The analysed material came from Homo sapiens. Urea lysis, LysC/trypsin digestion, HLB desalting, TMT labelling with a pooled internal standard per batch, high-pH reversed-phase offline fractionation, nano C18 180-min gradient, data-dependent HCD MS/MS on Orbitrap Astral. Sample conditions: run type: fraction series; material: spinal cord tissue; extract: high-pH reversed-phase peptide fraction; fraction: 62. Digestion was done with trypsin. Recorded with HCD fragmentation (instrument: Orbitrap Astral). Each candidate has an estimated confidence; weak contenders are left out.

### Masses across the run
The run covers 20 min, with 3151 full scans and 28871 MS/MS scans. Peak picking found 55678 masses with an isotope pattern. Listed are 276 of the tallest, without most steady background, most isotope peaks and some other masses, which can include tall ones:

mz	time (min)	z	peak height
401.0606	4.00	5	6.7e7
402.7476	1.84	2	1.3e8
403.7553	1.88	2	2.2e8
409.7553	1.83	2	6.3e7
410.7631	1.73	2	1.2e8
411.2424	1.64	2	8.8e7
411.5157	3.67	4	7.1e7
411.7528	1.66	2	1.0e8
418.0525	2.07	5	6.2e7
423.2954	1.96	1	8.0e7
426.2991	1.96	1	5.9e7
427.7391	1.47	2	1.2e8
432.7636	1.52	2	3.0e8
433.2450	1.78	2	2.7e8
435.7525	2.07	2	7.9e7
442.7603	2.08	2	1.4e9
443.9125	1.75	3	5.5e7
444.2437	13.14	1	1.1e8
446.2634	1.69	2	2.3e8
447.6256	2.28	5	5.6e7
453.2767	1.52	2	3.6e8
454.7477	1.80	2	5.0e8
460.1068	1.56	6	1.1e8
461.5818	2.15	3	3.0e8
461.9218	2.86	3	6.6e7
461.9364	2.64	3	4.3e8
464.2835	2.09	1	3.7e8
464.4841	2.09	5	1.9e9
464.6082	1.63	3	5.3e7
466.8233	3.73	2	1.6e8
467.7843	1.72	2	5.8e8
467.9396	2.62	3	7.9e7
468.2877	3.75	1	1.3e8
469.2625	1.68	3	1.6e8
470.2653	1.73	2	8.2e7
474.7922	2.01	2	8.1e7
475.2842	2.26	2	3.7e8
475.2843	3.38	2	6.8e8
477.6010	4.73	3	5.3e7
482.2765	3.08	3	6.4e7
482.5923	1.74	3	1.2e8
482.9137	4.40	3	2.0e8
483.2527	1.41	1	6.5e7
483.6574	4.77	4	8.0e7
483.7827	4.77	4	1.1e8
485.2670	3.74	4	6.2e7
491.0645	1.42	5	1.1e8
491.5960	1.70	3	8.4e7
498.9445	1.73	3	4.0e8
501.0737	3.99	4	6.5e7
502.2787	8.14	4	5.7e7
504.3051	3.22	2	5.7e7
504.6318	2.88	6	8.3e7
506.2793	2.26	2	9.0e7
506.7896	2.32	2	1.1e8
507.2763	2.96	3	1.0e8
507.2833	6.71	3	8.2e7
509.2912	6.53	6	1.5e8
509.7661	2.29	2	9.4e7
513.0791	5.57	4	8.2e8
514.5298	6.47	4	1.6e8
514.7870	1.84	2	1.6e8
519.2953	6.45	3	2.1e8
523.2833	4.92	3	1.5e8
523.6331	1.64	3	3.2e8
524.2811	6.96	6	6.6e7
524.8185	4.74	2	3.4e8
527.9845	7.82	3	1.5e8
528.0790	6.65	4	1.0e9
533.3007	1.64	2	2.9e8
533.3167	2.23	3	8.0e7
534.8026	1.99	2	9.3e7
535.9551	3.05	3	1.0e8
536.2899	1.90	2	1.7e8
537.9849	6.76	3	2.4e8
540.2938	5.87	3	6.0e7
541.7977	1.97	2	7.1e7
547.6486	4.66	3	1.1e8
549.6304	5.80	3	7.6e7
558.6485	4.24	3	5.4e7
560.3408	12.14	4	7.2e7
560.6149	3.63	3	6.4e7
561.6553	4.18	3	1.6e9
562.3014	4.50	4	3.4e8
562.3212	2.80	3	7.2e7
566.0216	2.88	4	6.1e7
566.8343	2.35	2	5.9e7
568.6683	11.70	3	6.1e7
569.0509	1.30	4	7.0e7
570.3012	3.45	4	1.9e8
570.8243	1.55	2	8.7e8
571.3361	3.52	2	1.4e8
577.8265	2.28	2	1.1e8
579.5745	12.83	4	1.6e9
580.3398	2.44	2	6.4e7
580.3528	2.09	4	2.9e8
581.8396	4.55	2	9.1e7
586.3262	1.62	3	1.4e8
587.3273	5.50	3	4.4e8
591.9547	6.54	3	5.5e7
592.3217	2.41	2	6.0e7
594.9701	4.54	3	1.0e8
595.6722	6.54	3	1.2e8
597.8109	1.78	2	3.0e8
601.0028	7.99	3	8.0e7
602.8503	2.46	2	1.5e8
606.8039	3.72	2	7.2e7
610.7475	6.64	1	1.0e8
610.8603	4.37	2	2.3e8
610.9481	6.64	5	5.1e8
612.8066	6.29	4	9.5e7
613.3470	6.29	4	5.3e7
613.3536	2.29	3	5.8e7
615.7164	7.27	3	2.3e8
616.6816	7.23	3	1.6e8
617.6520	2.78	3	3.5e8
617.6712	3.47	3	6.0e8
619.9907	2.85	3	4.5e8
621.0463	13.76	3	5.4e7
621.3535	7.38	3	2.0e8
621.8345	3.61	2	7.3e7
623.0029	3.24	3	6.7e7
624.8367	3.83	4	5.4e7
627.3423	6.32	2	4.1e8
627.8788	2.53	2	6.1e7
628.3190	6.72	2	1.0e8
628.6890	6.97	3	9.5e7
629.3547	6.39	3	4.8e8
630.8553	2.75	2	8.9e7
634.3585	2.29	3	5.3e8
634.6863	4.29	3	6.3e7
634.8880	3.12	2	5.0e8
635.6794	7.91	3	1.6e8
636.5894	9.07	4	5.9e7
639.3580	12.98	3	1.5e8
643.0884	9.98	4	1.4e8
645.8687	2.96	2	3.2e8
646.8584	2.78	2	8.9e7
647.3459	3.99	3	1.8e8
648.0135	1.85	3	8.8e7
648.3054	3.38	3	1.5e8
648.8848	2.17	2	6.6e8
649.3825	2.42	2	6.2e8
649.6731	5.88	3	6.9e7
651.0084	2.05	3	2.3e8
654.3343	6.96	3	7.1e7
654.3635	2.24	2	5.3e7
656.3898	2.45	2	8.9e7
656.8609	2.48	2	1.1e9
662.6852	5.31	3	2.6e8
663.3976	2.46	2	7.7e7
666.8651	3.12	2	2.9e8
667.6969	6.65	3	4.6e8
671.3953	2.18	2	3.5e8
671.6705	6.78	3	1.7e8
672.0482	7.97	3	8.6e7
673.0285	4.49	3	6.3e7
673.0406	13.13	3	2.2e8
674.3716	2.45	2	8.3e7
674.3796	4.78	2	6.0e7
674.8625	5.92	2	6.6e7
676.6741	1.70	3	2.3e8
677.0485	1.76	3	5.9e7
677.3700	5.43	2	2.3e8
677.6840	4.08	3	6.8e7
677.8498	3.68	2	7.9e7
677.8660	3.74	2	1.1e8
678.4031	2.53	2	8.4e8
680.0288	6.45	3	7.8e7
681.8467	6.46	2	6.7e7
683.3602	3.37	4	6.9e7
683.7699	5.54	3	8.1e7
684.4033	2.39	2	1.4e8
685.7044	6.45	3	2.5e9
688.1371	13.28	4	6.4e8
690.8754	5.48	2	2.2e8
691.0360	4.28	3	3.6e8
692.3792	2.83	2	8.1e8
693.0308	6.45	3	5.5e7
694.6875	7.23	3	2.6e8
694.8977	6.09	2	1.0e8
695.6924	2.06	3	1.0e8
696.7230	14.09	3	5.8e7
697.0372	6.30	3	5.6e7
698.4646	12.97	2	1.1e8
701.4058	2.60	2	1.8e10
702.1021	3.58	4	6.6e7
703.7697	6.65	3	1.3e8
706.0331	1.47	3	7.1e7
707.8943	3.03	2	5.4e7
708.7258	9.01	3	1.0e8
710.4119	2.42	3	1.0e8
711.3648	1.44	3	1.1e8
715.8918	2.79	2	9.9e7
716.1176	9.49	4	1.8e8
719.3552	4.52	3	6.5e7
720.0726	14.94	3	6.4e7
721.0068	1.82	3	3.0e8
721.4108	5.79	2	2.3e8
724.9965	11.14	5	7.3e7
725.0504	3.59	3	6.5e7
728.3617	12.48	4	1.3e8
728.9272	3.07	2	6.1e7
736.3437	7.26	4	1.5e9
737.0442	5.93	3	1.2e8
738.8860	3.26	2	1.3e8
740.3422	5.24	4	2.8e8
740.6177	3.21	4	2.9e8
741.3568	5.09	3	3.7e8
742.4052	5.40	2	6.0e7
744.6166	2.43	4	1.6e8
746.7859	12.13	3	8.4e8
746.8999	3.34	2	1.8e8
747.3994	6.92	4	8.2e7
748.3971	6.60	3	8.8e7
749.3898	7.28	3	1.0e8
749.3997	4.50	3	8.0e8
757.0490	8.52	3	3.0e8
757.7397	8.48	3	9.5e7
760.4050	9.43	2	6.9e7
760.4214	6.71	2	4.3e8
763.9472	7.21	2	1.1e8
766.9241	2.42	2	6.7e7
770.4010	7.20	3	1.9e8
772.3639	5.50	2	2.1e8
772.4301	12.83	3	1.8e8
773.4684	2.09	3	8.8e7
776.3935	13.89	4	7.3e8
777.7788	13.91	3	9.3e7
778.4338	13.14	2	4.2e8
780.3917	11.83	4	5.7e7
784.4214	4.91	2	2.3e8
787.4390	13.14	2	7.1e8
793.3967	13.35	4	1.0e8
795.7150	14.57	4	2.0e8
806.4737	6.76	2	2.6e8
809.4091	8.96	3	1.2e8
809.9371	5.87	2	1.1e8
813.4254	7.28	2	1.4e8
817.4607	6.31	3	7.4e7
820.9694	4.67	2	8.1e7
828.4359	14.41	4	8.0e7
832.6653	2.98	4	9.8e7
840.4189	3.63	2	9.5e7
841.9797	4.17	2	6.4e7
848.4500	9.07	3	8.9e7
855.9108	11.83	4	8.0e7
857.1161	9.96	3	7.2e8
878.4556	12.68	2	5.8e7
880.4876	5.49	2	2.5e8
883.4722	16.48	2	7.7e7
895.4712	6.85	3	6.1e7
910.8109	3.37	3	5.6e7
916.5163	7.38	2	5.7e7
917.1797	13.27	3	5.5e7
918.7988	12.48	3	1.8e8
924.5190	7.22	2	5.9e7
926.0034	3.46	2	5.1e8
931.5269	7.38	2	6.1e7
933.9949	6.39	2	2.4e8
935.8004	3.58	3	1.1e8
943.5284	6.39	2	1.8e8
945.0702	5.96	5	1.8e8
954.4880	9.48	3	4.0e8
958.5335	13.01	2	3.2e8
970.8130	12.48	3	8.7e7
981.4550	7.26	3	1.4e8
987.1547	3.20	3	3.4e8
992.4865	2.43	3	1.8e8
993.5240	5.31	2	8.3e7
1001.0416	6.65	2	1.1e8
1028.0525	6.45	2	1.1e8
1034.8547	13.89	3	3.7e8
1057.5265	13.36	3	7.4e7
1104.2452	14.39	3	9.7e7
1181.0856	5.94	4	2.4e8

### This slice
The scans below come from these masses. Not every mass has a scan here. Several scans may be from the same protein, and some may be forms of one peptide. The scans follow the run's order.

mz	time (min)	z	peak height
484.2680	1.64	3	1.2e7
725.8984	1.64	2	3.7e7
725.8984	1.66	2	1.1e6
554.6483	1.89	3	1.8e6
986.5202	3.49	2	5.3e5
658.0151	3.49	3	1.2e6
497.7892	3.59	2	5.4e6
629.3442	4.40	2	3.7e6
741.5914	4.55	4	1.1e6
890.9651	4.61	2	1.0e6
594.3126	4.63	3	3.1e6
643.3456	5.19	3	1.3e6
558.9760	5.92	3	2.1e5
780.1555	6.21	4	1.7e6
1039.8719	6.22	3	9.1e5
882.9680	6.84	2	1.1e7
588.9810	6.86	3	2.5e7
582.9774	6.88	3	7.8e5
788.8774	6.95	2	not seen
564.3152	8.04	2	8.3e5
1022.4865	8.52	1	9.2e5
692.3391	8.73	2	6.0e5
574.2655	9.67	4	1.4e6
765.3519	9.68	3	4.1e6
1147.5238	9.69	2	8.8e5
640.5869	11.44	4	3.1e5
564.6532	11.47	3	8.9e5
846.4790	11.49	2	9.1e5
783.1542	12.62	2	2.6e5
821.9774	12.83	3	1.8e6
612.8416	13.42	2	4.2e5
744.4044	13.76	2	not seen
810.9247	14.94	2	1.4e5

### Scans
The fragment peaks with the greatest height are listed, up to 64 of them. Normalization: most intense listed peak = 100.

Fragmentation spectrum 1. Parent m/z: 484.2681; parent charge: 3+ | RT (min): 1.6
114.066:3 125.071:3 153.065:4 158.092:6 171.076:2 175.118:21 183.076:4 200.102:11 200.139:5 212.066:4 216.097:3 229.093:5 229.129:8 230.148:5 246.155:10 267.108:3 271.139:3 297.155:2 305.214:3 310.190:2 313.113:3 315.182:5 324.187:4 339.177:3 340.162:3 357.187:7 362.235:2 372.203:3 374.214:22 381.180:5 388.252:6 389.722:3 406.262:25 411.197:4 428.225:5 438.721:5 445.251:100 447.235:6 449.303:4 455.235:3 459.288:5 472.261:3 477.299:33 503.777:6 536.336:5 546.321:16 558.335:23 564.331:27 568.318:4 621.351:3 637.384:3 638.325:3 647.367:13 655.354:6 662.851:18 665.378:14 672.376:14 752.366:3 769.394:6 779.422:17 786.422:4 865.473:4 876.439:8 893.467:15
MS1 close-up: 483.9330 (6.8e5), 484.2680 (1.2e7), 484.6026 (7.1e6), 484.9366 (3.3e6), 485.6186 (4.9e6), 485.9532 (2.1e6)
Explained peaks:
| m/z | ion |
|---|---|
| 175.118 | y1 +R |
| 246.155 | y2 +A |
| 374.214 | y3 +Q |
| 445.251 | y4 +A |
| 558.335 | y5 +I |
| 672.376 | y6 +N |
| 786.422 | y7 +N |
| 406.262 | b1 +[+304.2071]-T |
| 477.299 | b2 +A |
| 564.331 | b3 +S |
| 665.378 | b4 +T |
| 779.422 | b5 +N |
| 893.467 | b6 +N |
| 158.092 | y1-NH3 |
| 229.129 | y2-NH3 |
| 357.187 | y3-NH3 |
| 428.225 | y4-NH3 |
| 655.354 | y6-NH3 |
| 769.394 | y7-NH3 |
| 459.288 | b2-H2O |
| 546.321 | b3-H2O |
| 647.367 | b4-H2O |
| 876.439 | b6-NH3 |
| 449.303 | a2 |
| 536.336 | a3 |
| 637.384 | a4 |
| 865.473 | a6 |
| 200.102 | int. AQ |
| 216.097 | int. TN |
| 229.093 | int. NN |
| 271.139 | int. AQA |
| 305.214 | cleaved tag |
Ranked matches: {"[+304.2071]-TASTNNIAQAR": 0.99}

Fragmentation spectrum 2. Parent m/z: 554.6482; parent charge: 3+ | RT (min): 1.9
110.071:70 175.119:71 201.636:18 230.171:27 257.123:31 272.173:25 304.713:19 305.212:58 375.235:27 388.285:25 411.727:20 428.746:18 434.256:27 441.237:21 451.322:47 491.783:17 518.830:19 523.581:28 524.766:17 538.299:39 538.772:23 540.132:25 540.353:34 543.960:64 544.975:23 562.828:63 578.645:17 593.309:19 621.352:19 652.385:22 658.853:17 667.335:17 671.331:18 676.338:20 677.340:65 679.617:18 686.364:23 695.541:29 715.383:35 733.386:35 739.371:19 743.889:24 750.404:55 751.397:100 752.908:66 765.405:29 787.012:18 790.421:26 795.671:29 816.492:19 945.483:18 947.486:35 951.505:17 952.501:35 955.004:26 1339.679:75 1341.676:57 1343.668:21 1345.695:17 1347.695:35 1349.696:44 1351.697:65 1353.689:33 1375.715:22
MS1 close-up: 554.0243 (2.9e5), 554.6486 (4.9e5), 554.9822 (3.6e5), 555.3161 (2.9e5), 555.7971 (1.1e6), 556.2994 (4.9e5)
Explained peaks:
| m/z | ion |
|---|---|
| 175.119 | y1 +R |
| 375.235 | y3 +IS |
| 538.299 | y4 +Y |
| 667.335 | y5 +E |
| 434.256 | b1 +[+304.2071]-E |
| 562.828 | b4 2+ +K[+304.2071]EE |
| 305.212 | cleaved tag |
Ranked matches: {"[+304.2071]-EK[+304.2071]EEYISR": 0.90}

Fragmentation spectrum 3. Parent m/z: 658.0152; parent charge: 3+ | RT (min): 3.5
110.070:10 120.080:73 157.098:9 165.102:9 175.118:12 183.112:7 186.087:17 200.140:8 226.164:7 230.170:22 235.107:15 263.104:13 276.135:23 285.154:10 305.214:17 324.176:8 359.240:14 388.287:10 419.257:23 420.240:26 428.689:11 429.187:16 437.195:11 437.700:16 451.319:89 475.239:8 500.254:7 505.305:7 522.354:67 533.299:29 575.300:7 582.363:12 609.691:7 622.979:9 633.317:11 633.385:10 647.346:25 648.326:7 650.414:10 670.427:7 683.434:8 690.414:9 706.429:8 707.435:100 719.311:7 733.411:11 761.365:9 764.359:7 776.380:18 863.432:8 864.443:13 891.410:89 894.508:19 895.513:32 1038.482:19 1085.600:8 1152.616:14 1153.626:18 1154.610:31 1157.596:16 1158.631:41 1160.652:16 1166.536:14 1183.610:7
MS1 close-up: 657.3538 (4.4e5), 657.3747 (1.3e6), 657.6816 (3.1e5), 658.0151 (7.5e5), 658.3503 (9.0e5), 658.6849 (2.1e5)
Explained peaks:
| m/z | ion |
|---|---|
| 451.319 | y1 +K[+304.2071] |
| 226.164 | y1 2+ |
| 522.354 | y2 +A |
| 650.414 | y3 +Q |
| 707.435 | y4 +G |
| 419.257 | b1 +[+304.2071]-N |
| 533.299 | b2 +N |
| 647.346 | b3 +N |
| 776.380 | b4 +E |
| 891.410 | b5 +D |
| 1038.482 | b6 +F |
| 1166.536 | b7 +Q |
| 633.385 | y3-NH3 |
| 690.414 | y4-NH3 |
| 505.305 | a2 |
| 157.098 | int. VG |
| 186.087 | int. GQ |
| 235.107 | int. DF-CO |
| 263.104 | int. DF |
| 276.135 | int. FQ |
| 285.154 | int. QVG |
| 120.080 | imm F |
| 305.214 | cleaved tag |
Ranked matches: {"[+304.2071]-NNNEDFQVGQAK[+304.2071]": 0.99}

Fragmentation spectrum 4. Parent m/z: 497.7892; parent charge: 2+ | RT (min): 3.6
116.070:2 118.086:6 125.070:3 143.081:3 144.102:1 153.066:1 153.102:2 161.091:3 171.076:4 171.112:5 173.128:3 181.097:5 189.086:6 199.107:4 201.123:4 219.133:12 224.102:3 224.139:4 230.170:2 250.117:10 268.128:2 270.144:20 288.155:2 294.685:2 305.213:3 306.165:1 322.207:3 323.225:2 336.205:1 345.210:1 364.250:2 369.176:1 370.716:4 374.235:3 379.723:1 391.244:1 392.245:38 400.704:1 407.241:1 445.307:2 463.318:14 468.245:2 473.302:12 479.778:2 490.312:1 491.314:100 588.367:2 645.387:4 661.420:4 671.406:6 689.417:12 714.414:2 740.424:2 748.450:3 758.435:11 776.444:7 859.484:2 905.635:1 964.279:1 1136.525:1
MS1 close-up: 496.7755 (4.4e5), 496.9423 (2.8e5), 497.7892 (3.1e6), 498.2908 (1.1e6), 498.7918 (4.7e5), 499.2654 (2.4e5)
Explained peaks:
| m/z | ion |
|---|---|
| 118.086 | y1 +V |
| 219.133 | y2 +T |
| 306.165 | y3 +S |
| 392.245 | b1 +[+304.2071]-S |
| 491.314 | b2 +V |
| 588.367 | b3 +P |
| 689.417 | b4 +T |
| 776.444 | b5 +S |
| 201.123 | y2-H2O |
| 288.155 | y3-H2O |
| 473.302 | b2-H2O |
| 671.406 | b4-H2O |
| 758.435 | b5-H2O |
| 859.484 | b6-H2O |
| 364.250 | a1 |
| 463.318 | a2 |
| 661.420 | a4 |
| 748.450 | a5 |
| 161.091 | int. TS-CO |
| 171.076 | int. TS-H2O |
| 171.112 | int. PT-CO |
| 181.097 | int. PT-H2O |
| 189.086 | int. TS |
| 199.107 | int. PT |
| 305.213 | cleaved tag |
Ranked matches: {"[+304.2071]-SVPTSTV": 0.99}

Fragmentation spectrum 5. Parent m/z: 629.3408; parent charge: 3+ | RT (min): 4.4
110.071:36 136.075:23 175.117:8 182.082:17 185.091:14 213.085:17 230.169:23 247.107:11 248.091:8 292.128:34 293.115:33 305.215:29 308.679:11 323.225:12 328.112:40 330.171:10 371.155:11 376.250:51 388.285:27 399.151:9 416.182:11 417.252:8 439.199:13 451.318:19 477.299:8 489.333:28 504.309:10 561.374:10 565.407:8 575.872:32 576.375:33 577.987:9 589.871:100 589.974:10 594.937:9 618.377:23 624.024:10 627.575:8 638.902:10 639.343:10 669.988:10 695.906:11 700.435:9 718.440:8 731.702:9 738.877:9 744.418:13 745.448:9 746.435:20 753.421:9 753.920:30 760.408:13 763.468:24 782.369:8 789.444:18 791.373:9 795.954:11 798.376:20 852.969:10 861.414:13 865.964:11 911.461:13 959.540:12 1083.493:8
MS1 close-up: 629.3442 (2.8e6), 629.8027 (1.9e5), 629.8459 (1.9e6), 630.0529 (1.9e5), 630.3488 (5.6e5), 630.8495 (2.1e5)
Explained peaks:
| m/z | ion |
|---|---|
| 182.082 | y1 +Y |
| 376.250 | b1 +[+304.2071]-A |
| 489.333 | b2 +L |
| 618.377 | b3 +E |
| 746.435 | b4 +Q |
| 589.871 | b5 2+ +K[+304.2071] |
| 695.906 | b7 2+ +PD |
| 753.421 | b8 2+ +D |
| 852.969 | b10 2+ +AQ |
| 292.128 | y2-H2O |
| 293.115 | y2-NH3 |
| 744.418 | b8-H2O 2+ |
| 718.440 | a4 |
| 328.112 | int. PDD |
| 399.151 | int. PDDA |
| 760.408 | int. K[+304.2071]PDD |
| 136.075 | imm Y |
| 305.215 | cleaved tag |
Ranked matches: {"[+304.2071]-ALEQK[+304.2071]PDDAQY": 0.99}

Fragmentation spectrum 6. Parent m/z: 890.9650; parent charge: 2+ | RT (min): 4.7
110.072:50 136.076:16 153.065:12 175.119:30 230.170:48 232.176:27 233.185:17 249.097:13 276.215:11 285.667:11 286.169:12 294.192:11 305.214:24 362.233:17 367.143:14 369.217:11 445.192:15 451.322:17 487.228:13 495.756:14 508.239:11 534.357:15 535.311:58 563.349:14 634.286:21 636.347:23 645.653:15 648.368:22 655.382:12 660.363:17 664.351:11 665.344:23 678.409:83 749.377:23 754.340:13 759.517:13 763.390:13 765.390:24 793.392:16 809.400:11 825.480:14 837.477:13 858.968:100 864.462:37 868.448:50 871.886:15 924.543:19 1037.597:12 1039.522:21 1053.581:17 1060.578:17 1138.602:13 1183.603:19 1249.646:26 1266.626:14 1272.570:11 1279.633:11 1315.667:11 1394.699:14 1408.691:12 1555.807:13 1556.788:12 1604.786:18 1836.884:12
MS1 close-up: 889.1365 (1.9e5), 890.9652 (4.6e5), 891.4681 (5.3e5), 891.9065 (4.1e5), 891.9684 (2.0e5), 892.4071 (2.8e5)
Explained peaks:
| m/z | ion |
|---|---|
| 451.322 | y1 +K[+304.2071] |
| 655.382 | y3 +GM[+15.9949] |
| 535.311 | b2 +[+304.2071]-TE |
| 664.351 | b3 +E |
| 793.392 | b4 +E |
| 1039.522 | b6 +VF |
| 1183.603 | b8 +SG |
| 534.357 | y2-CH4SO |
| 825.480 | y5-CH4SO |
| 1266.626 | b9-CH4SO |
| 636.347 | a3 |
| 858.968 | precursor-CH4SO 2+ |
| 305.214 | cleaved tag |
Ranked matches: {"[+304.2071]-TEEEVFSGM[+15.9949]K[+304.2071]": 0.90}

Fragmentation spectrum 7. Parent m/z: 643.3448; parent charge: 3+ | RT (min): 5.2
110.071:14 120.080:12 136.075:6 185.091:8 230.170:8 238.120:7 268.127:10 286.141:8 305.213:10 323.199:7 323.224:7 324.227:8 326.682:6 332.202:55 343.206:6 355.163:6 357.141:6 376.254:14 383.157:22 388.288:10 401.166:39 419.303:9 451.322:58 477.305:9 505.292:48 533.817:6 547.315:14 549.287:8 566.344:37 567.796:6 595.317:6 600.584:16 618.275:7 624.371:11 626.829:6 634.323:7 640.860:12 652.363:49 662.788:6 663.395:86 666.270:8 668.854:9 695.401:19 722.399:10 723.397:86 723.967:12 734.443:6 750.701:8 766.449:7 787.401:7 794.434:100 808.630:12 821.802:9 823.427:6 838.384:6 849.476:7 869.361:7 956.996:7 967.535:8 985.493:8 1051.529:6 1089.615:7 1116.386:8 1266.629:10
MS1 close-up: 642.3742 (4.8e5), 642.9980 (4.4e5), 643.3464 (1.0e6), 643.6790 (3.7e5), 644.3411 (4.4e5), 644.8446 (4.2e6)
Explained peaks:
| m/z | ion |
|---|---|
| 451.322 | y1 +K[+304.2071] |
| 566.344 | y2 +D |
| 663.395 | y3 +P |
| 332.202 | y3 2+ |
| 734.443 | y4 +A |
| 849.476 | y5 +D |
| 567.796 | y8 2+ +PST |
| 376.254 | b1 +[+304.2071]-A |
| 505.292 | b2 +E |
| 652.363 | b3 +F |
| 723.397 | b4 +A |
| 794.434 | b5 +A |
| 323.199 | y3-H2O 2+ |
| 477.305 | a2 |
| 624.371 | a3 |
| 695.401 | a4 |
| 185.091 | int. PS |
| 268.127 | int. PST-H2O |
| 286.141 | int. PST |
| 401.166 | int. PSTD |
| 120.080 | imm F |
| 305.213 | cleaved tag |
Ranked matches: {"[+304.2071]-AEFAAPSTDAPDK[+304.2071]": 0.99}

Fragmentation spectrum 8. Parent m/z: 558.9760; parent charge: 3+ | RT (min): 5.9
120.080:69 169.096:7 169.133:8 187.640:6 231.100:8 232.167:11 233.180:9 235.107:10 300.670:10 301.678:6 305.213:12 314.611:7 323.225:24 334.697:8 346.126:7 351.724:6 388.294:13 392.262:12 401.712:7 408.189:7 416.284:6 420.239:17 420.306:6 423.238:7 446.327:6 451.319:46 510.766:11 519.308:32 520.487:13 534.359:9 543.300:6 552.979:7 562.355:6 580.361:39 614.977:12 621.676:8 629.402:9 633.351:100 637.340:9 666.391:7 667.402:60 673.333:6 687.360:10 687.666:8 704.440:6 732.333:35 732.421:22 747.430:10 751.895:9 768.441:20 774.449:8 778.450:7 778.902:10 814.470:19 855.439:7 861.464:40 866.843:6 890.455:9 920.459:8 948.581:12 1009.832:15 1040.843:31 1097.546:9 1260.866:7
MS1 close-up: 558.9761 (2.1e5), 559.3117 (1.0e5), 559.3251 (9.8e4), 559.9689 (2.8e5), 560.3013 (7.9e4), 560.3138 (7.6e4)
Explained peaks:
| m/z | ion |
|---|---|
| 451.319 | y1 +K[+304.2071] |
| 580.361 | y2 +E |
| 667.402 | y3 +S |
| 814.470 | y4 +F |
| 420.239 | b1 +[+304.2071]-D |
| 519.308 | b2 +V |
| 633.351 | b3 +N |
| 732.421 | b4 +V |
| 861.464 | b5 +E |
| 562.355 | y2-H2O |
| 552.979 | precursor-H2O 3+ |
| 235.107 | int. FS |
| 120.080 | imm F |
| 305.213 | cleaved tag |
Ranked matches: {"[+304.2071]-DVNVEFSEK[+304.2071]": 0.99}

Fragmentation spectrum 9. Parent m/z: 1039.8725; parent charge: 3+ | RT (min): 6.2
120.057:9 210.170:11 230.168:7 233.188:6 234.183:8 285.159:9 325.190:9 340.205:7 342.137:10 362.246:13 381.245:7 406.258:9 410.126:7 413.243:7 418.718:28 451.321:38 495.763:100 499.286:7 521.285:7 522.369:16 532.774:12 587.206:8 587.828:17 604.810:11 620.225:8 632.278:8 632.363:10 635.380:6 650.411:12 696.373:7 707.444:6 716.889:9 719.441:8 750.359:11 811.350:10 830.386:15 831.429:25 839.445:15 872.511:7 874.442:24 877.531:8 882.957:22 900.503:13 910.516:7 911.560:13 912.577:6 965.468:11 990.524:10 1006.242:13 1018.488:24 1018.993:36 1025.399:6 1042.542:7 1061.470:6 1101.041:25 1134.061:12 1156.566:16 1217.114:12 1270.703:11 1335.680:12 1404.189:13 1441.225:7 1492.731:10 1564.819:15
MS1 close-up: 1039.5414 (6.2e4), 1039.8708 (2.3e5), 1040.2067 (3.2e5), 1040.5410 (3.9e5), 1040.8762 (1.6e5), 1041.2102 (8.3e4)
Relative to scan 3, the neutral mass is about 1145.57 Da heavier. Recurring here: that scan's y1, y3 and y4. Shifted by that mass: that scan's b1 to 1564.819 (b11 here).
Explained peaks:
| m/z | ion |
|---|---|
| 451.321 | y1 +K[+304.2071] |
| 650.411 | y3 +QA |
| 707.444 | y4 +G |
| 406.258 | b1 +[+304.2071]-T |
| 990.524 | b6 |
| 495.763 | b6 2+ |
| 587.828 | b8 2+ +AI |
| 1564.819 | b11 +IYN |
| 1018.993 | b15 2+ |
| 1156.566 | b17 2+ +FQ |
| 632.363 | b3-NH3 |
| 1270.703 | b9-NH3 |
| 716.889 | b10-H2O 2+ |
| 831.429 | b12-NH3 2+ |
| 285.159 | int. QVG |
| 413.243 | int. N[+0.9840]AII |
Ranked matches: {"[+304.2071]-TSRPEN[+0.9840]AIIYNNNEDFQVGQAK[+304.2071]": 0.85}

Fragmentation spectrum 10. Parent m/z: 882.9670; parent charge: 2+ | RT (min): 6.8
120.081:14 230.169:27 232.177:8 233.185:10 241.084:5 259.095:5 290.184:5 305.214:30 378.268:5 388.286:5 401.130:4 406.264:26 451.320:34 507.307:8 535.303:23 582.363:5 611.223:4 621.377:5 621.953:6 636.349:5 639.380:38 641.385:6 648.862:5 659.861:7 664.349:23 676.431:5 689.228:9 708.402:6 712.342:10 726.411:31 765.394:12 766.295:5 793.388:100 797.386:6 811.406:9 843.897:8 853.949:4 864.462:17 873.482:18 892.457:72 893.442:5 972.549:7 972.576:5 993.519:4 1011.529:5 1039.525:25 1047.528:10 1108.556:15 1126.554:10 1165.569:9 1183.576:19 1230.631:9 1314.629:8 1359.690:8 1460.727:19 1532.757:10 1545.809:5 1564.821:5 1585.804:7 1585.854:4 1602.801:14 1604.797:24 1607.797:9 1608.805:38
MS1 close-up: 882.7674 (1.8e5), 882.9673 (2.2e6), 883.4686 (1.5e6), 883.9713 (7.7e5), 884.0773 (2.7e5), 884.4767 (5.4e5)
Against scan 6, the neutral mass is about 16.00 Da lighter. Shared peaks include scan 6's b2, b3, b4, b6, b8 and y1. Moved by the same mass: scan 6's y3 to 639.380.
Explained peaks:
| m/z | ion |
|---|---|
| 451.320 | y1 +K[+304.2071] |
| 582.363 | y2 +M |
| 639.380 | y3 +G |
| 726.411 | y4 +S |
| 873.482 | y5 +F |
| 972.549 | y6 +V |
| 1230.631 | y8 +EE |
| 1359.690 | y9 +E |
| 406.264 | b1 +[+304.2071]-T |
| 535.303 | b2 +E |
| 664.349 | b3 +E |
| 793.388 | b4 +E |
| 892.457 | b5 +V |
| 1039.525 | b6 +F |
| 1126.554 | b7 +S |
| 1183.576 | b8 +G |
| 1314.629 | b9 +M |
| 708.402 | y4-H2O |
| 1108.556 | b7-H2O |
| 1165.569 | b8-H2O |
| 378.268 | a1 |
| 507.307 | a2 |
| 636.349 | a3 |
| 765.394 | a4 |
| 864.462 | a5 |
| 1011.529 | a6 |
| 120.081 | imm F |
| 305.214 | cleaved tag |
Ranked matches: {"[+304.2071]-TEEEVFSGMK[+304.2071]": 0.99}

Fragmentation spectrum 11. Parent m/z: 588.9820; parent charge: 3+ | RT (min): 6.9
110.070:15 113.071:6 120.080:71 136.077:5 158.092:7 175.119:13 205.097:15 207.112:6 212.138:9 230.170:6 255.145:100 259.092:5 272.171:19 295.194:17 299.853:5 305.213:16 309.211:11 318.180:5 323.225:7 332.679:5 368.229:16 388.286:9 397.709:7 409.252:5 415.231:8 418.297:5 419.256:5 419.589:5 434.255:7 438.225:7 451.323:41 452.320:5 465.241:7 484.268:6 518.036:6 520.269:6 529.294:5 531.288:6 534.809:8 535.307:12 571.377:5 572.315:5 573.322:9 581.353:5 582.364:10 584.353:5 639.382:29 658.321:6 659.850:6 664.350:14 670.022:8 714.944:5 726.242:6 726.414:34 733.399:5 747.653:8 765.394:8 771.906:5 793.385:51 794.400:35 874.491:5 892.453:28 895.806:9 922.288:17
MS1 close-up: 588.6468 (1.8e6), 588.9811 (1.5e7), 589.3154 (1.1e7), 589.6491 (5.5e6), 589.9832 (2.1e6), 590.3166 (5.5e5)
The same neutral mass as scan 10, in a different charge state and at about the same time. The peaks in common include scan 10's b2, b3, b4, b5, y1, y2, y3 and y4.
Explained peaks:
| m/z | ion |
|---|---|
| 451.323 | y1 +K[+304.2071] |
| 582.364 | y2 +M |
| 639.382 | y3 +G |
| 726.414 | y4 +S |
| 535.307 | b2 +[+304.2071]-TE |
| 664.350 | b3 +E |
| 793.385 | b4 +E |
| 892.453 | b5 +V |
| 765.394 | a4 |
| 120.080 | imm F |
| 305.213 | cleaved tag |
Ranked matches: {"[+304.2071]-TEEEVFSGMK[+304.2071]": 0.99}

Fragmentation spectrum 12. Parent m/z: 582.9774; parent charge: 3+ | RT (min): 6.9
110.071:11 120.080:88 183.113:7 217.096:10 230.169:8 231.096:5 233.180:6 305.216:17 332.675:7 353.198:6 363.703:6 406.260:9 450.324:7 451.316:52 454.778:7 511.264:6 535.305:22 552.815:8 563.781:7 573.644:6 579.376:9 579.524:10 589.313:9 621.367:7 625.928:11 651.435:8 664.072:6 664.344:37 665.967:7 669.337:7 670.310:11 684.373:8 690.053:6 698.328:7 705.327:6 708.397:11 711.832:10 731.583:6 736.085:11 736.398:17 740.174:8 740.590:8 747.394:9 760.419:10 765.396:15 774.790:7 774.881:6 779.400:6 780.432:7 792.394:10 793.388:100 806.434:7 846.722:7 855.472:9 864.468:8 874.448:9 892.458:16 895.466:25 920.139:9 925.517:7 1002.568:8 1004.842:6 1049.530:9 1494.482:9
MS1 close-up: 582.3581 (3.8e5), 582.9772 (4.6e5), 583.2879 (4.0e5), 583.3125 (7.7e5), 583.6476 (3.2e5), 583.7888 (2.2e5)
Explained peaks:
| m/z | ion |
|---|---|
| 451.316 | y1 +K[+304.2071] |
| 708.397 | y4 +S[-18.0106]GM |
| 855.472 | y5 +F |
| 406.260 | b1 +[+304.2071]-T |
| 535.305 | b2 +E |
| 664.344 | b3 +E |
| 793.388 | b4 +E |
| 892.458 | b5 +V |
| 621.367 | y3-H2O |
| 874.448 | b5-H2O |
| 765.396 | a4 |
| 217.096 | int. FS[-18.0106] |
| 120.080 | imm F |
| 305.216 | cleaved tag |
Ranked matches: {"[+304.2071]-TEEEVFS[-18.0106]GMK[+304.2071]": 0.40}

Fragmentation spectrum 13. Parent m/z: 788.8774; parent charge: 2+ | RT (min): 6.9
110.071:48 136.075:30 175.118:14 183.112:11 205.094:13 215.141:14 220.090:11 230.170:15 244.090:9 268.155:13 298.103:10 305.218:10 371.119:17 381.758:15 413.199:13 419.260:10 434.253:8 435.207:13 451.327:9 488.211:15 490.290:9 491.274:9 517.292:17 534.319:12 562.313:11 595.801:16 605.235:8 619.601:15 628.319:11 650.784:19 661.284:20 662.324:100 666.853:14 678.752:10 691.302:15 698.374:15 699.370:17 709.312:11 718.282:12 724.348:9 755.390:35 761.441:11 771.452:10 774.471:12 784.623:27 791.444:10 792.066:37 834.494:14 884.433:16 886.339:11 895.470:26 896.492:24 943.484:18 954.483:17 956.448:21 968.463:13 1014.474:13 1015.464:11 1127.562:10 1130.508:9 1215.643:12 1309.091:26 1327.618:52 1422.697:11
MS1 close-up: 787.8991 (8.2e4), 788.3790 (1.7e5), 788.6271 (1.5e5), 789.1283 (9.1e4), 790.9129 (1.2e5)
Explained peaks: no assignments
Ranked matches: none found

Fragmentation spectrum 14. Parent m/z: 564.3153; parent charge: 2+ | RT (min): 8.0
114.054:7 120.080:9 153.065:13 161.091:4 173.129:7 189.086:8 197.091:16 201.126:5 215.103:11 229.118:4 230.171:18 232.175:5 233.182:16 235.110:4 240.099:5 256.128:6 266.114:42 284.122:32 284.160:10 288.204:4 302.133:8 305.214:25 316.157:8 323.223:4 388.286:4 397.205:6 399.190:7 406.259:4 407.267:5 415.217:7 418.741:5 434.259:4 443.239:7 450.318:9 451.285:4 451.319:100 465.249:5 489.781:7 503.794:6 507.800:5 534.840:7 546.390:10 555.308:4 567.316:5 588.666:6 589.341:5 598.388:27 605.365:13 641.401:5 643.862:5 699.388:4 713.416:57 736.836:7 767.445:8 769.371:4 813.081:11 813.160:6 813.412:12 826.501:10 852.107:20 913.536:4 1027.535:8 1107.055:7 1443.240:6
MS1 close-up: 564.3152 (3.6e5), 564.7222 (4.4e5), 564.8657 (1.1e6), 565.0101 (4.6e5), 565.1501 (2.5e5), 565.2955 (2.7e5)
Explained peaks:
| m/z | ion |
|---|---|
| 451.319 | y1 +K[+304.2071] |
| 598.388 | y2 +F |
| 713.416 | y3 +D |
| 826.501 | y4 +L |
| 913.536 | y5 +S |
| 507.800 | y6 2+ +T |
| 114.054 | b1 +[+42.0106]-A |
| 215.103 | b2 +T |
| 302.133 | b3 +S |
| 415.217 | b4 +L |
| 197.091 | b2-H2O |
| 284.122 | b3-H2O |
| 397.205 | b4-H2O |
| 555.308 | precursor-H2O 2+ |
| 161.091 | int. TS-CO |
| 189.086 | int. TS |
| 229.118 | int. LD |
| 120.080 | imm F |
| 305.214 | cleaved tag |
Ranked matches: {"[+42.0106]-ATSLDFK[+304.2071]": 0.99}

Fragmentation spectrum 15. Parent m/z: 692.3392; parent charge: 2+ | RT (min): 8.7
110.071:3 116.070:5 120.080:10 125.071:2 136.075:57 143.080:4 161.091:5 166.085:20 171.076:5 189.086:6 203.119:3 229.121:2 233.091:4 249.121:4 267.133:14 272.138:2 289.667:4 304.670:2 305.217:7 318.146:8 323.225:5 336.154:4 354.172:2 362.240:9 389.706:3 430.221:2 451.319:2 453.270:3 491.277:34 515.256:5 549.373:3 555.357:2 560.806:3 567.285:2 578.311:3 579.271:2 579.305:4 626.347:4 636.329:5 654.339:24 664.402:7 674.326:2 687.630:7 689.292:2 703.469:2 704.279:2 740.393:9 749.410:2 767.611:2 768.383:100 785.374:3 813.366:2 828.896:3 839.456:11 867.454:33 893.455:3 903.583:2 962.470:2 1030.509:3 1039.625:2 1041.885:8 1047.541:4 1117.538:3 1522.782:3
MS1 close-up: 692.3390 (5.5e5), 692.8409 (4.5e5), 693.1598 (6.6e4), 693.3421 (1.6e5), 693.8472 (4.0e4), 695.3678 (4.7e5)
Explained peaks:
| m/z | ion |
|---|---|
| 166.085 | y1 +F |
| 267.133 | y2 +T |
| 354.172 | y3 +S |
| 362.240 | b1 +[+304.2071]-G |
| 491.277 | b2 +E |
| 654.339 | b3 +Y |
| 768.383 | b4 +N |
| 867.454 | b5 +V |
| 1030.509 | b6 +Y |
| 1117.538 | b7 +S |
| 249.121 | y2-H2O |
| 336.154 | y3-H2O |
| 636.329 | b3-H2O |
| 626.347 | a3 |
| 740.393 | a4 |
| 839.456 | a5 |
| 161.091 | int. ST-CO |
| 171.076 | int. ST-H2O |
| 189.086 | int. ST |
| 120.080 | imm F |
| 136.075 | imm Y |
Ranked matches: {"[+304.2071]-GEYNVYSTF": 0.99}

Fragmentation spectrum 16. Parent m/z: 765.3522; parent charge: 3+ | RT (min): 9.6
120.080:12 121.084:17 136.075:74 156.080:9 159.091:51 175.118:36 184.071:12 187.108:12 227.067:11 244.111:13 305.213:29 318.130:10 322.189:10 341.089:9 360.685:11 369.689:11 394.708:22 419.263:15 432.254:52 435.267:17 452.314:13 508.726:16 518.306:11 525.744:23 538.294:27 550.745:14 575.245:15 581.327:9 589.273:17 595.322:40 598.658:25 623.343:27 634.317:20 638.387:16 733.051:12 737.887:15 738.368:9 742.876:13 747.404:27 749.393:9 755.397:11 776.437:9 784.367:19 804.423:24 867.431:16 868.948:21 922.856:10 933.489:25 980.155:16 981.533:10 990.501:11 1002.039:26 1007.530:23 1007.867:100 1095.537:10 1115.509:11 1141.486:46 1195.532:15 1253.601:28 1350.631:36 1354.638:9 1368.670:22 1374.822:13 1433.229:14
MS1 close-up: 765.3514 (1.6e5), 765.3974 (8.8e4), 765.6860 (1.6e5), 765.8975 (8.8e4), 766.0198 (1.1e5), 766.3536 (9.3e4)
Explained peaks:
| m/z | ion |
|---|---|
| 175.118 | y1 +R |
| 432.254 | y4 +ASV |
| 634.317 | y6 +SD |
| 747.404 | y7 +L |
| 933.489 | y8 +W |
| 990.501 | y9 +G |
| 419.263 | b1 +[+304.2071]-N |
| 623.343 | b3 +GF |
| 738.368 | b4 +D |
| 1141.486 | b7 +QC[+57.0215]D |
| 120.080 | imm F |
| 136.075 | imm Y |
| 159.091 | imm W |
| 305.213 | cleaved tag |
Ranked matches: {"[+304.2071]-NGFDQC[+57.0215]DYGWLSDASVR": 0.99}

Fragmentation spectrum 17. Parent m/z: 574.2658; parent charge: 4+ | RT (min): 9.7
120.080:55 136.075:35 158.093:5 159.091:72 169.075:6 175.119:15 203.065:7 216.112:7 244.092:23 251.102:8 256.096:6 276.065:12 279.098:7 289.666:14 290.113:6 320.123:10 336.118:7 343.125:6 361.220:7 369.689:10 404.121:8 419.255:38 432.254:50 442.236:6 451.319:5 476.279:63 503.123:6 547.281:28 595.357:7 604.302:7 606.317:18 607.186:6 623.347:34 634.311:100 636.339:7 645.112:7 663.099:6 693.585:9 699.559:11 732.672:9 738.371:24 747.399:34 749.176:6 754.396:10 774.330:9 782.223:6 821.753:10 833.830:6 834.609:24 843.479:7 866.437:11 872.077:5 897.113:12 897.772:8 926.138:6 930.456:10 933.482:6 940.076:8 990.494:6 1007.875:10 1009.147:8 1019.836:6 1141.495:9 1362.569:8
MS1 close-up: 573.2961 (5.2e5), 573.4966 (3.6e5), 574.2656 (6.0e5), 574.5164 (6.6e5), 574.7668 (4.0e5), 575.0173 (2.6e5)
The same neutral mass as scan 16, at another charge and at about the same time. Shared peaks include scan 16's b4, b7, y1, y4, y6, y7, y8 and y9.
Explained peaks:
| m/z | ion |
|---|---|
| 175.119 | y1 +R |
| 361.220 | y3 +SV |
| 432.254 | y4 +A |
| 547.281 | y5 +D |
| 634.311 | y6 +S |
| 747.399 | y7 +L |
| 933.482 | y8 +W |
| 990.494 | y9 +G |
| 419.255 | b1 +[+304.2071]-N |
| 476.279 | b2 +G |
| 623.347 | b3 +F |
| 738.371 | b4 +D |
| 866.437 | b5 +Q |
| 1141.495 | b7 +C[+57.0215]D |
| 158.093 | y1-NH3 |
| 606.317 | b3-NH3 |
| 595.357 | a3 |
| 203.065 | int. SD |
| 244.092 | int. DQ |
| 251.102 | int. DY-CO |
| 276.065 | int. C[+57.0215]D |
| 279.098 | int. DY |
| 320.123 | int. GFD |
| 336.118 | int. DYG |
| 404.121 | int. DQC[+57.0215] |
| 120.080 | imm F |
| 136.075 | imm Y |
| 159.091 | imm W |
Ranked matches: {"[+304.2071]-NGFDQC[+57.0215]DYGWLSDASVR": 0.99}

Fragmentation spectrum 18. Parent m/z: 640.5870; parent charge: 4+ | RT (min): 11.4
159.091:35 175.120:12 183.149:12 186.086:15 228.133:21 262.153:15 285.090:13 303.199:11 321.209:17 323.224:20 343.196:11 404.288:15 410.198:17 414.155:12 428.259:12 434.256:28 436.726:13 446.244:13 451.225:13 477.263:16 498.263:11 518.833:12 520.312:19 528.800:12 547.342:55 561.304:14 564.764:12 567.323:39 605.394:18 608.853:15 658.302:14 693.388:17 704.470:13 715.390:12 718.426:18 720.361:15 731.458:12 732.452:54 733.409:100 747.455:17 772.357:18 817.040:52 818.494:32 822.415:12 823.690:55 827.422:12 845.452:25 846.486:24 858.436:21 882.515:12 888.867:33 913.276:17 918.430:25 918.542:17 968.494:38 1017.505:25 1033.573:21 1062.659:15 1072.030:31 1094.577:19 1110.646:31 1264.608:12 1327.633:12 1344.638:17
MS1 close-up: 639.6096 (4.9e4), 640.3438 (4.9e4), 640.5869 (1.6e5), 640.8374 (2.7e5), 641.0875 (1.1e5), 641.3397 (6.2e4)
Explained peaks:
| m/z | ion |
|---|---|
| 175.120 | y1 +R |
| 262.153 | y2 +S |
| 561.304 | y5 +EGL |
| 918.430 | y8 +QDN |
| 1017.505 | y9 +V |
| 1344.638 | y12 +QAQ |
| 434.256 | b1 +[+304.2071]-E |
| 547.342 | b2 +L |
| 733.409 | b4 +EG |
| 846.486 | b5 +L |
| 772.357 | y7-H2O |
| 564.764 | y10-NH3 2+ |
| 1327.633 | y12-NH3 |
| 720.361 | y13-H2O 2+ |
| 715.390 | b4-H2O |
| 818.494 | a5 |
Ranked matches: {"[+304.2071]-ELEGLAGQLQAQVQDNEGLSR": 0.99}

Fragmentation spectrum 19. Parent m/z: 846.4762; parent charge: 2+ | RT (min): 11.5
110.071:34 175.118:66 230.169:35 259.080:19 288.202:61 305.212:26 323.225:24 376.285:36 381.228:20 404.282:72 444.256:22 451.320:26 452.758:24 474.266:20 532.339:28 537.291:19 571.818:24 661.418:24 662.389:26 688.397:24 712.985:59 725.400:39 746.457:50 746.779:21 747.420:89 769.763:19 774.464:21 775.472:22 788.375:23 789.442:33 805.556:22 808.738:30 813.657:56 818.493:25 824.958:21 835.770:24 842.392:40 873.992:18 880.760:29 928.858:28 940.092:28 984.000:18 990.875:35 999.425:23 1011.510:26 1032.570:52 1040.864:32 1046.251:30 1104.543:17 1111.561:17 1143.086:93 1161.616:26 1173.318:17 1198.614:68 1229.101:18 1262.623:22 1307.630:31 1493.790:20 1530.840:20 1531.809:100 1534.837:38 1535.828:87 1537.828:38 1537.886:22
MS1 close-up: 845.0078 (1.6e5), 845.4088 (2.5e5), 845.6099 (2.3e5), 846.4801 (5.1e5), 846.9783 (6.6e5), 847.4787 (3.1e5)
Explained peaks:
| m/z | ion |
|---|---|
| 175.118 | y1 +R |
| 288.202 | y2 +L |
| 688.397 | y6 |
| 789.442 | y7 +T |
| 404.282 | b1 +[+304.2071]-V |
| 532.339 | b2 +Q |
| 774.464 | b4 +EL |
| 376.285 | a1 |
| 305.212 | cleaved tag |
Ranked matches: {"[+304.2071]-VQELETSLAELR": 0.99}

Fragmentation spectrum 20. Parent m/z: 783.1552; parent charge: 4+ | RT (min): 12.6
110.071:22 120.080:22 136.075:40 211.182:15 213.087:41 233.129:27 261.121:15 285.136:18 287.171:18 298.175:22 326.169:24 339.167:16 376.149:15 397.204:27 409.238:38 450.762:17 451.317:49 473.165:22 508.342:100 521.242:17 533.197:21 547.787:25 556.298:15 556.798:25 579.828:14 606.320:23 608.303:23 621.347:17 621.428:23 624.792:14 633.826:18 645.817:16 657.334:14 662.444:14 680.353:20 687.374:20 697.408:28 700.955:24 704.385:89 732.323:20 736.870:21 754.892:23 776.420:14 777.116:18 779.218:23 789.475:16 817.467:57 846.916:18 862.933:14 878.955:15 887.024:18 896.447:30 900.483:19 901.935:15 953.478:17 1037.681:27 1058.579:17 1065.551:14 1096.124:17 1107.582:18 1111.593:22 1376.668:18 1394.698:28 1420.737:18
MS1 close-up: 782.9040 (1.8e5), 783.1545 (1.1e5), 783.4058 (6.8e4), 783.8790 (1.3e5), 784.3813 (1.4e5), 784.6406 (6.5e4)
Explained peaks:
| m/z | ion |
|---|---|
| 451.317 | y1 +K[+304.2071] |
| 508.342 | y2 +G |
| 621.428 | y3 +L |
| 1111.593 | y7 |
| 556.298 | y7 2+ |
| 704.385 | b4 |
| 817.467 | b5 +I |
| 1394.698 | b10 |
| 547.787 | y7-NH3 2+ |
| 687.374 | b4-NH3 |
| 1376.668 | b10-H2O |
| 789.475 | a5 |
| 326.169 | int. PDI |
| 376.149 | int. YPD |
| 397.204 | int. PDIA |
| 136.075 | imm Y |
| 556.798 | y7 2+ isotope |
Ranked matches: {"[+304.2071]-NIGDINQDGYPDIAVGAPYDDLGK[+304.2071] selected as M+1": 0.90}

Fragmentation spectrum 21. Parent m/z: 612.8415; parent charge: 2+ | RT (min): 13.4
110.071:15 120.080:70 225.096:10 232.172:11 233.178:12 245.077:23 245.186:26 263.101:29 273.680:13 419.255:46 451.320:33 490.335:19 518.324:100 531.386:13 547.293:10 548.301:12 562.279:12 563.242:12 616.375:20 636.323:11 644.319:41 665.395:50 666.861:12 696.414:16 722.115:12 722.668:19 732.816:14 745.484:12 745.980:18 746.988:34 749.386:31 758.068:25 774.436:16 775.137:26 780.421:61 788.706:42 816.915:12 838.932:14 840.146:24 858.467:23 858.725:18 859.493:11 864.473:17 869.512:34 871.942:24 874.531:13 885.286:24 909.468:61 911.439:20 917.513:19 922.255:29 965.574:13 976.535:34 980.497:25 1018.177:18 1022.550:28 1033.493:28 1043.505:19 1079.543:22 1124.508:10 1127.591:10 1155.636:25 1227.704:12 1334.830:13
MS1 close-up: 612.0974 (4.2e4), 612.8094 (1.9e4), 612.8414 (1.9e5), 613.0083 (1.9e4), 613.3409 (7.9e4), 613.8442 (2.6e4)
Explained peaks:
| m/z | ion |
|---|---|
| 245.186 | y2 +IL |
| 419.255 | b1 +[+304.2071]-N |
| 518.324 | b2 +V |
| 665.395 | b3 +F |
| 780.421 | b4 +D |
| 909.468 | b5 +E |
| 980.497 | b6 +A |
| 490.335 | a2 |
| 120.080 | imm F |
Ranked matches: {"[+304.2071]-NVFDEAIL": 0.98}

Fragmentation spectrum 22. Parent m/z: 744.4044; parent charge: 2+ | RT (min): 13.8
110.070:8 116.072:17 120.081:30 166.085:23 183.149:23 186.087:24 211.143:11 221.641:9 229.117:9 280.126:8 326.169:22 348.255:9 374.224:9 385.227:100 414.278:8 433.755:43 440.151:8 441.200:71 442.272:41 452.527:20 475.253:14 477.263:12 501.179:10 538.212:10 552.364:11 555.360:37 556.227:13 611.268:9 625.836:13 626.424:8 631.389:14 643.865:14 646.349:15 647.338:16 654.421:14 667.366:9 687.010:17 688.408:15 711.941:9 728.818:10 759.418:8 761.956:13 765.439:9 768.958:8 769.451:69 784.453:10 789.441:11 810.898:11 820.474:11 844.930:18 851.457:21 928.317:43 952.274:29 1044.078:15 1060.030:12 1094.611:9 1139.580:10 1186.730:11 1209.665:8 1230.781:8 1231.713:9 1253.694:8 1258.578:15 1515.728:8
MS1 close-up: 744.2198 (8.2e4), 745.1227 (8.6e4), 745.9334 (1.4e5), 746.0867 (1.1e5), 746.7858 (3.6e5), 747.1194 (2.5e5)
Explained peaks:
| m/z | ion |
|---|---|
| 166.085 | y1 +F |
| 442.272 | b1 +[+304.2071]-H |
| 555.360 | b2 +L |
| 654.421 | b3 +V |
| 769.451 | b4 +D |
| 433.755 | b5 2+ +P |
| 1094.611 | b7 +ID |
| 1209.665 | b8 +D |
| 414.278 | a1 |
| 626.424 | a3 |
| 326.169 | int. DPI |
| 441.200 | int. DPID |
| 110.070 | imm H |
| 120.081 | imm F |
Ranked matches: {"[+304.2071]-HLVDPIDDLF": 0.99}

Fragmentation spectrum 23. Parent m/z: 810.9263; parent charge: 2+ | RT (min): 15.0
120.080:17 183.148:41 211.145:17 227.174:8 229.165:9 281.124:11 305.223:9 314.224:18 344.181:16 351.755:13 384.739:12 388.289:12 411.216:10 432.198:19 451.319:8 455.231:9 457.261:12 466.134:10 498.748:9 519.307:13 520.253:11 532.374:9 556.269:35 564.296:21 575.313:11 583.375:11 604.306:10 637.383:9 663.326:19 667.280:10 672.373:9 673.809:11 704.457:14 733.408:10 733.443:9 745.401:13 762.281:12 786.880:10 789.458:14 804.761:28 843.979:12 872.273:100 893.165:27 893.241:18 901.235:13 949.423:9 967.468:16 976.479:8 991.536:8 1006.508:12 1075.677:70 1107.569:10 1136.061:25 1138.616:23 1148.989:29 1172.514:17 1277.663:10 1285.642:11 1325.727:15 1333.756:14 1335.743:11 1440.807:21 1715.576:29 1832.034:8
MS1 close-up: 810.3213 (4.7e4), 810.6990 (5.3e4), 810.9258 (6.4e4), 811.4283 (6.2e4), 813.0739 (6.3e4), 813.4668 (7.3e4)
Explained peaks:
| m/z | ion |
|---|---|
| 344.181 | y3 +PID |
| 457.261 | y4 +L |
| 519.307 | b2 +[+304.2071]-DV |
| 1107.569 | b7 |
| 1277.663 | b9 +GL |
| 976.479 | b6-H2O |
Ranked matches: {"[+304.2071]-DVSC[+57.0215]DLLGLPID": 0.35}

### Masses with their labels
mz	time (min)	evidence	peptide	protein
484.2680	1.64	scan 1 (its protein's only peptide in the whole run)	[+304.2071]-TASTNNIAQAR	GNG12 (rests on one peptide)
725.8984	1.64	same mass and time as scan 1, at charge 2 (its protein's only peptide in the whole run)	[+304.2071]-TASTNNIAQAR	GNG12 (rests on one peptide)
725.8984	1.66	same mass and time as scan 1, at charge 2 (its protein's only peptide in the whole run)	[+304.2071]-TASTNNIAQAR	GNG12 (rests on one peptide)
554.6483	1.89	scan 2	[+304.2071]-EK[+304.2071]EEYISR	GOLGA2
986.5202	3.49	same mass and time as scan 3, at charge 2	[+304.2071]-NNNEDFQVGQAK[+304.2071]	TKT
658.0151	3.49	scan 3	[+304.2071]-NNNEDFQVGQAK[+304.2071]	TKT
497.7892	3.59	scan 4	[+304.2071]-SVPTSTV	TKT
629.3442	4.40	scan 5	[+304.2071]-ALEQK[+304.2071]PDDAQY	SUGT1
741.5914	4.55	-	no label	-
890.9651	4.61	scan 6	[+304.2071]-TEEEVFSGM[+15.9949]K[+304.2071]	VCAN
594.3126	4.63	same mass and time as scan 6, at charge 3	[+304.2071]-TEEEVFSGM[+15.9949]K[+304.2071]	VCAN
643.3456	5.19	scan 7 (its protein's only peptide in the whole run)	[+304.2071]-AEFAAPSTDAPDK[+304.2071]	EXOSC8 (rests on one peptide)
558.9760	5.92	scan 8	[+304.2071]-DVNVEFSEK[+304.2071]	SUGT1
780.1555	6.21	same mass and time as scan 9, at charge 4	[+304.2071]-TSRPEN[+0.9840]AIIYNNNEDFQVGQAK[+304.2071]	TKT
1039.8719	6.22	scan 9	[+304.2071]-TSRPEN[+0.9840]AIIYNNNEDFQVGQAK[+304.2071]	TKT
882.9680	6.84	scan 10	[+304.2071]-TEEEVFSGMK[+304.2071]	VCAN
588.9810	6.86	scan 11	[+304.2071]-TEEEVFSGMK[+304.2071]	VCAN
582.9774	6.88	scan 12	[+304.2071]-TEEEVFS[-18.0106]GMK[+304.2071] (only a guess)	VCAN, if the peptide is right
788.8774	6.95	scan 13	no label	-
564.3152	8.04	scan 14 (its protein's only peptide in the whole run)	[+42.0106]-ATSLDFK[+304.2071]	NXT2 (rests on one peptide)
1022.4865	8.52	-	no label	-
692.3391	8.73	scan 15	[+304.2071]-GEYNVYSTF	PPP2R2A (or a close relative)
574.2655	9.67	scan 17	[+304.2071]-NGFDQC[+57.0215]DYGWLSDASVR	VCAN
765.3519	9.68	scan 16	[+304.2071]-NGFDQC[+57.0215]DYGWLSDASVR	VCAN
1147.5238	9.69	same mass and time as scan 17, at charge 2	[+304.2071]-NGFDQC[+57.0215]DYGWLSDASVR	VCAN
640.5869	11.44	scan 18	[+304.2071]-ELEGLAGQLQAQVQDNEGLSR	GOLGA2
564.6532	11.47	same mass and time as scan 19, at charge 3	[+304.2071]-VQELETSLAELR	GOLGA2
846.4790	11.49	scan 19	[+304.2071]-VQELETSLAELR	GOLGA2
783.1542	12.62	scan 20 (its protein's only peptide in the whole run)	[+304.2071]-NIGDINQDGYPDIAVGAPYDDLGK[+304.2071] selected as M+1	ITGA6 (rests on one peptide)
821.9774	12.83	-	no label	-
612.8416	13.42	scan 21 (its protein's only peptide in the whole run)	[+304.2071]-NVFDEAIL	CDC42 (rests on one peptide)
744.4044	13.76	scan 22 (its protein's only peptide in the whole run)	[+304.2071]-HLVDPIDDLF	DGLUCY (rests on one peptide)
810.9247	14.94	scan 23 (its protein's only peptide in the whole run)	[+304.2071]-DVSC[+57.0215]DLLGLPID (only a guess)	RDH11, if the peptide is right (rests on one peptide)

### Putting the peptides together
- Scans 2, 18 and 19: 3 peptides of Golgin subfamily A member 2 (GOLGA2, Q08379). These scans cover residues 432-443, 475-495 and 863-870 of its 1002 residues.
- Scans 3, 4 and 9: 3 peptides of Transketolase (TKT, P29401). These scans cover residues 439-445 and 472-493 of its 623 residues.
- Scans 5 and 8: 2 peptides of Protein SGT1 homolog (SUGT1, Q9Y2Z0). These scans cover residues 37-47 and 196-204 of its 365 residues.
- Scans 6, 10, 11, 16 and 17: 2 peptides of Versican core protein (VCAN, P13611). These scans cover residues 289-305 and 716-725 of its 3396 residues. Scan 12 may belong here too.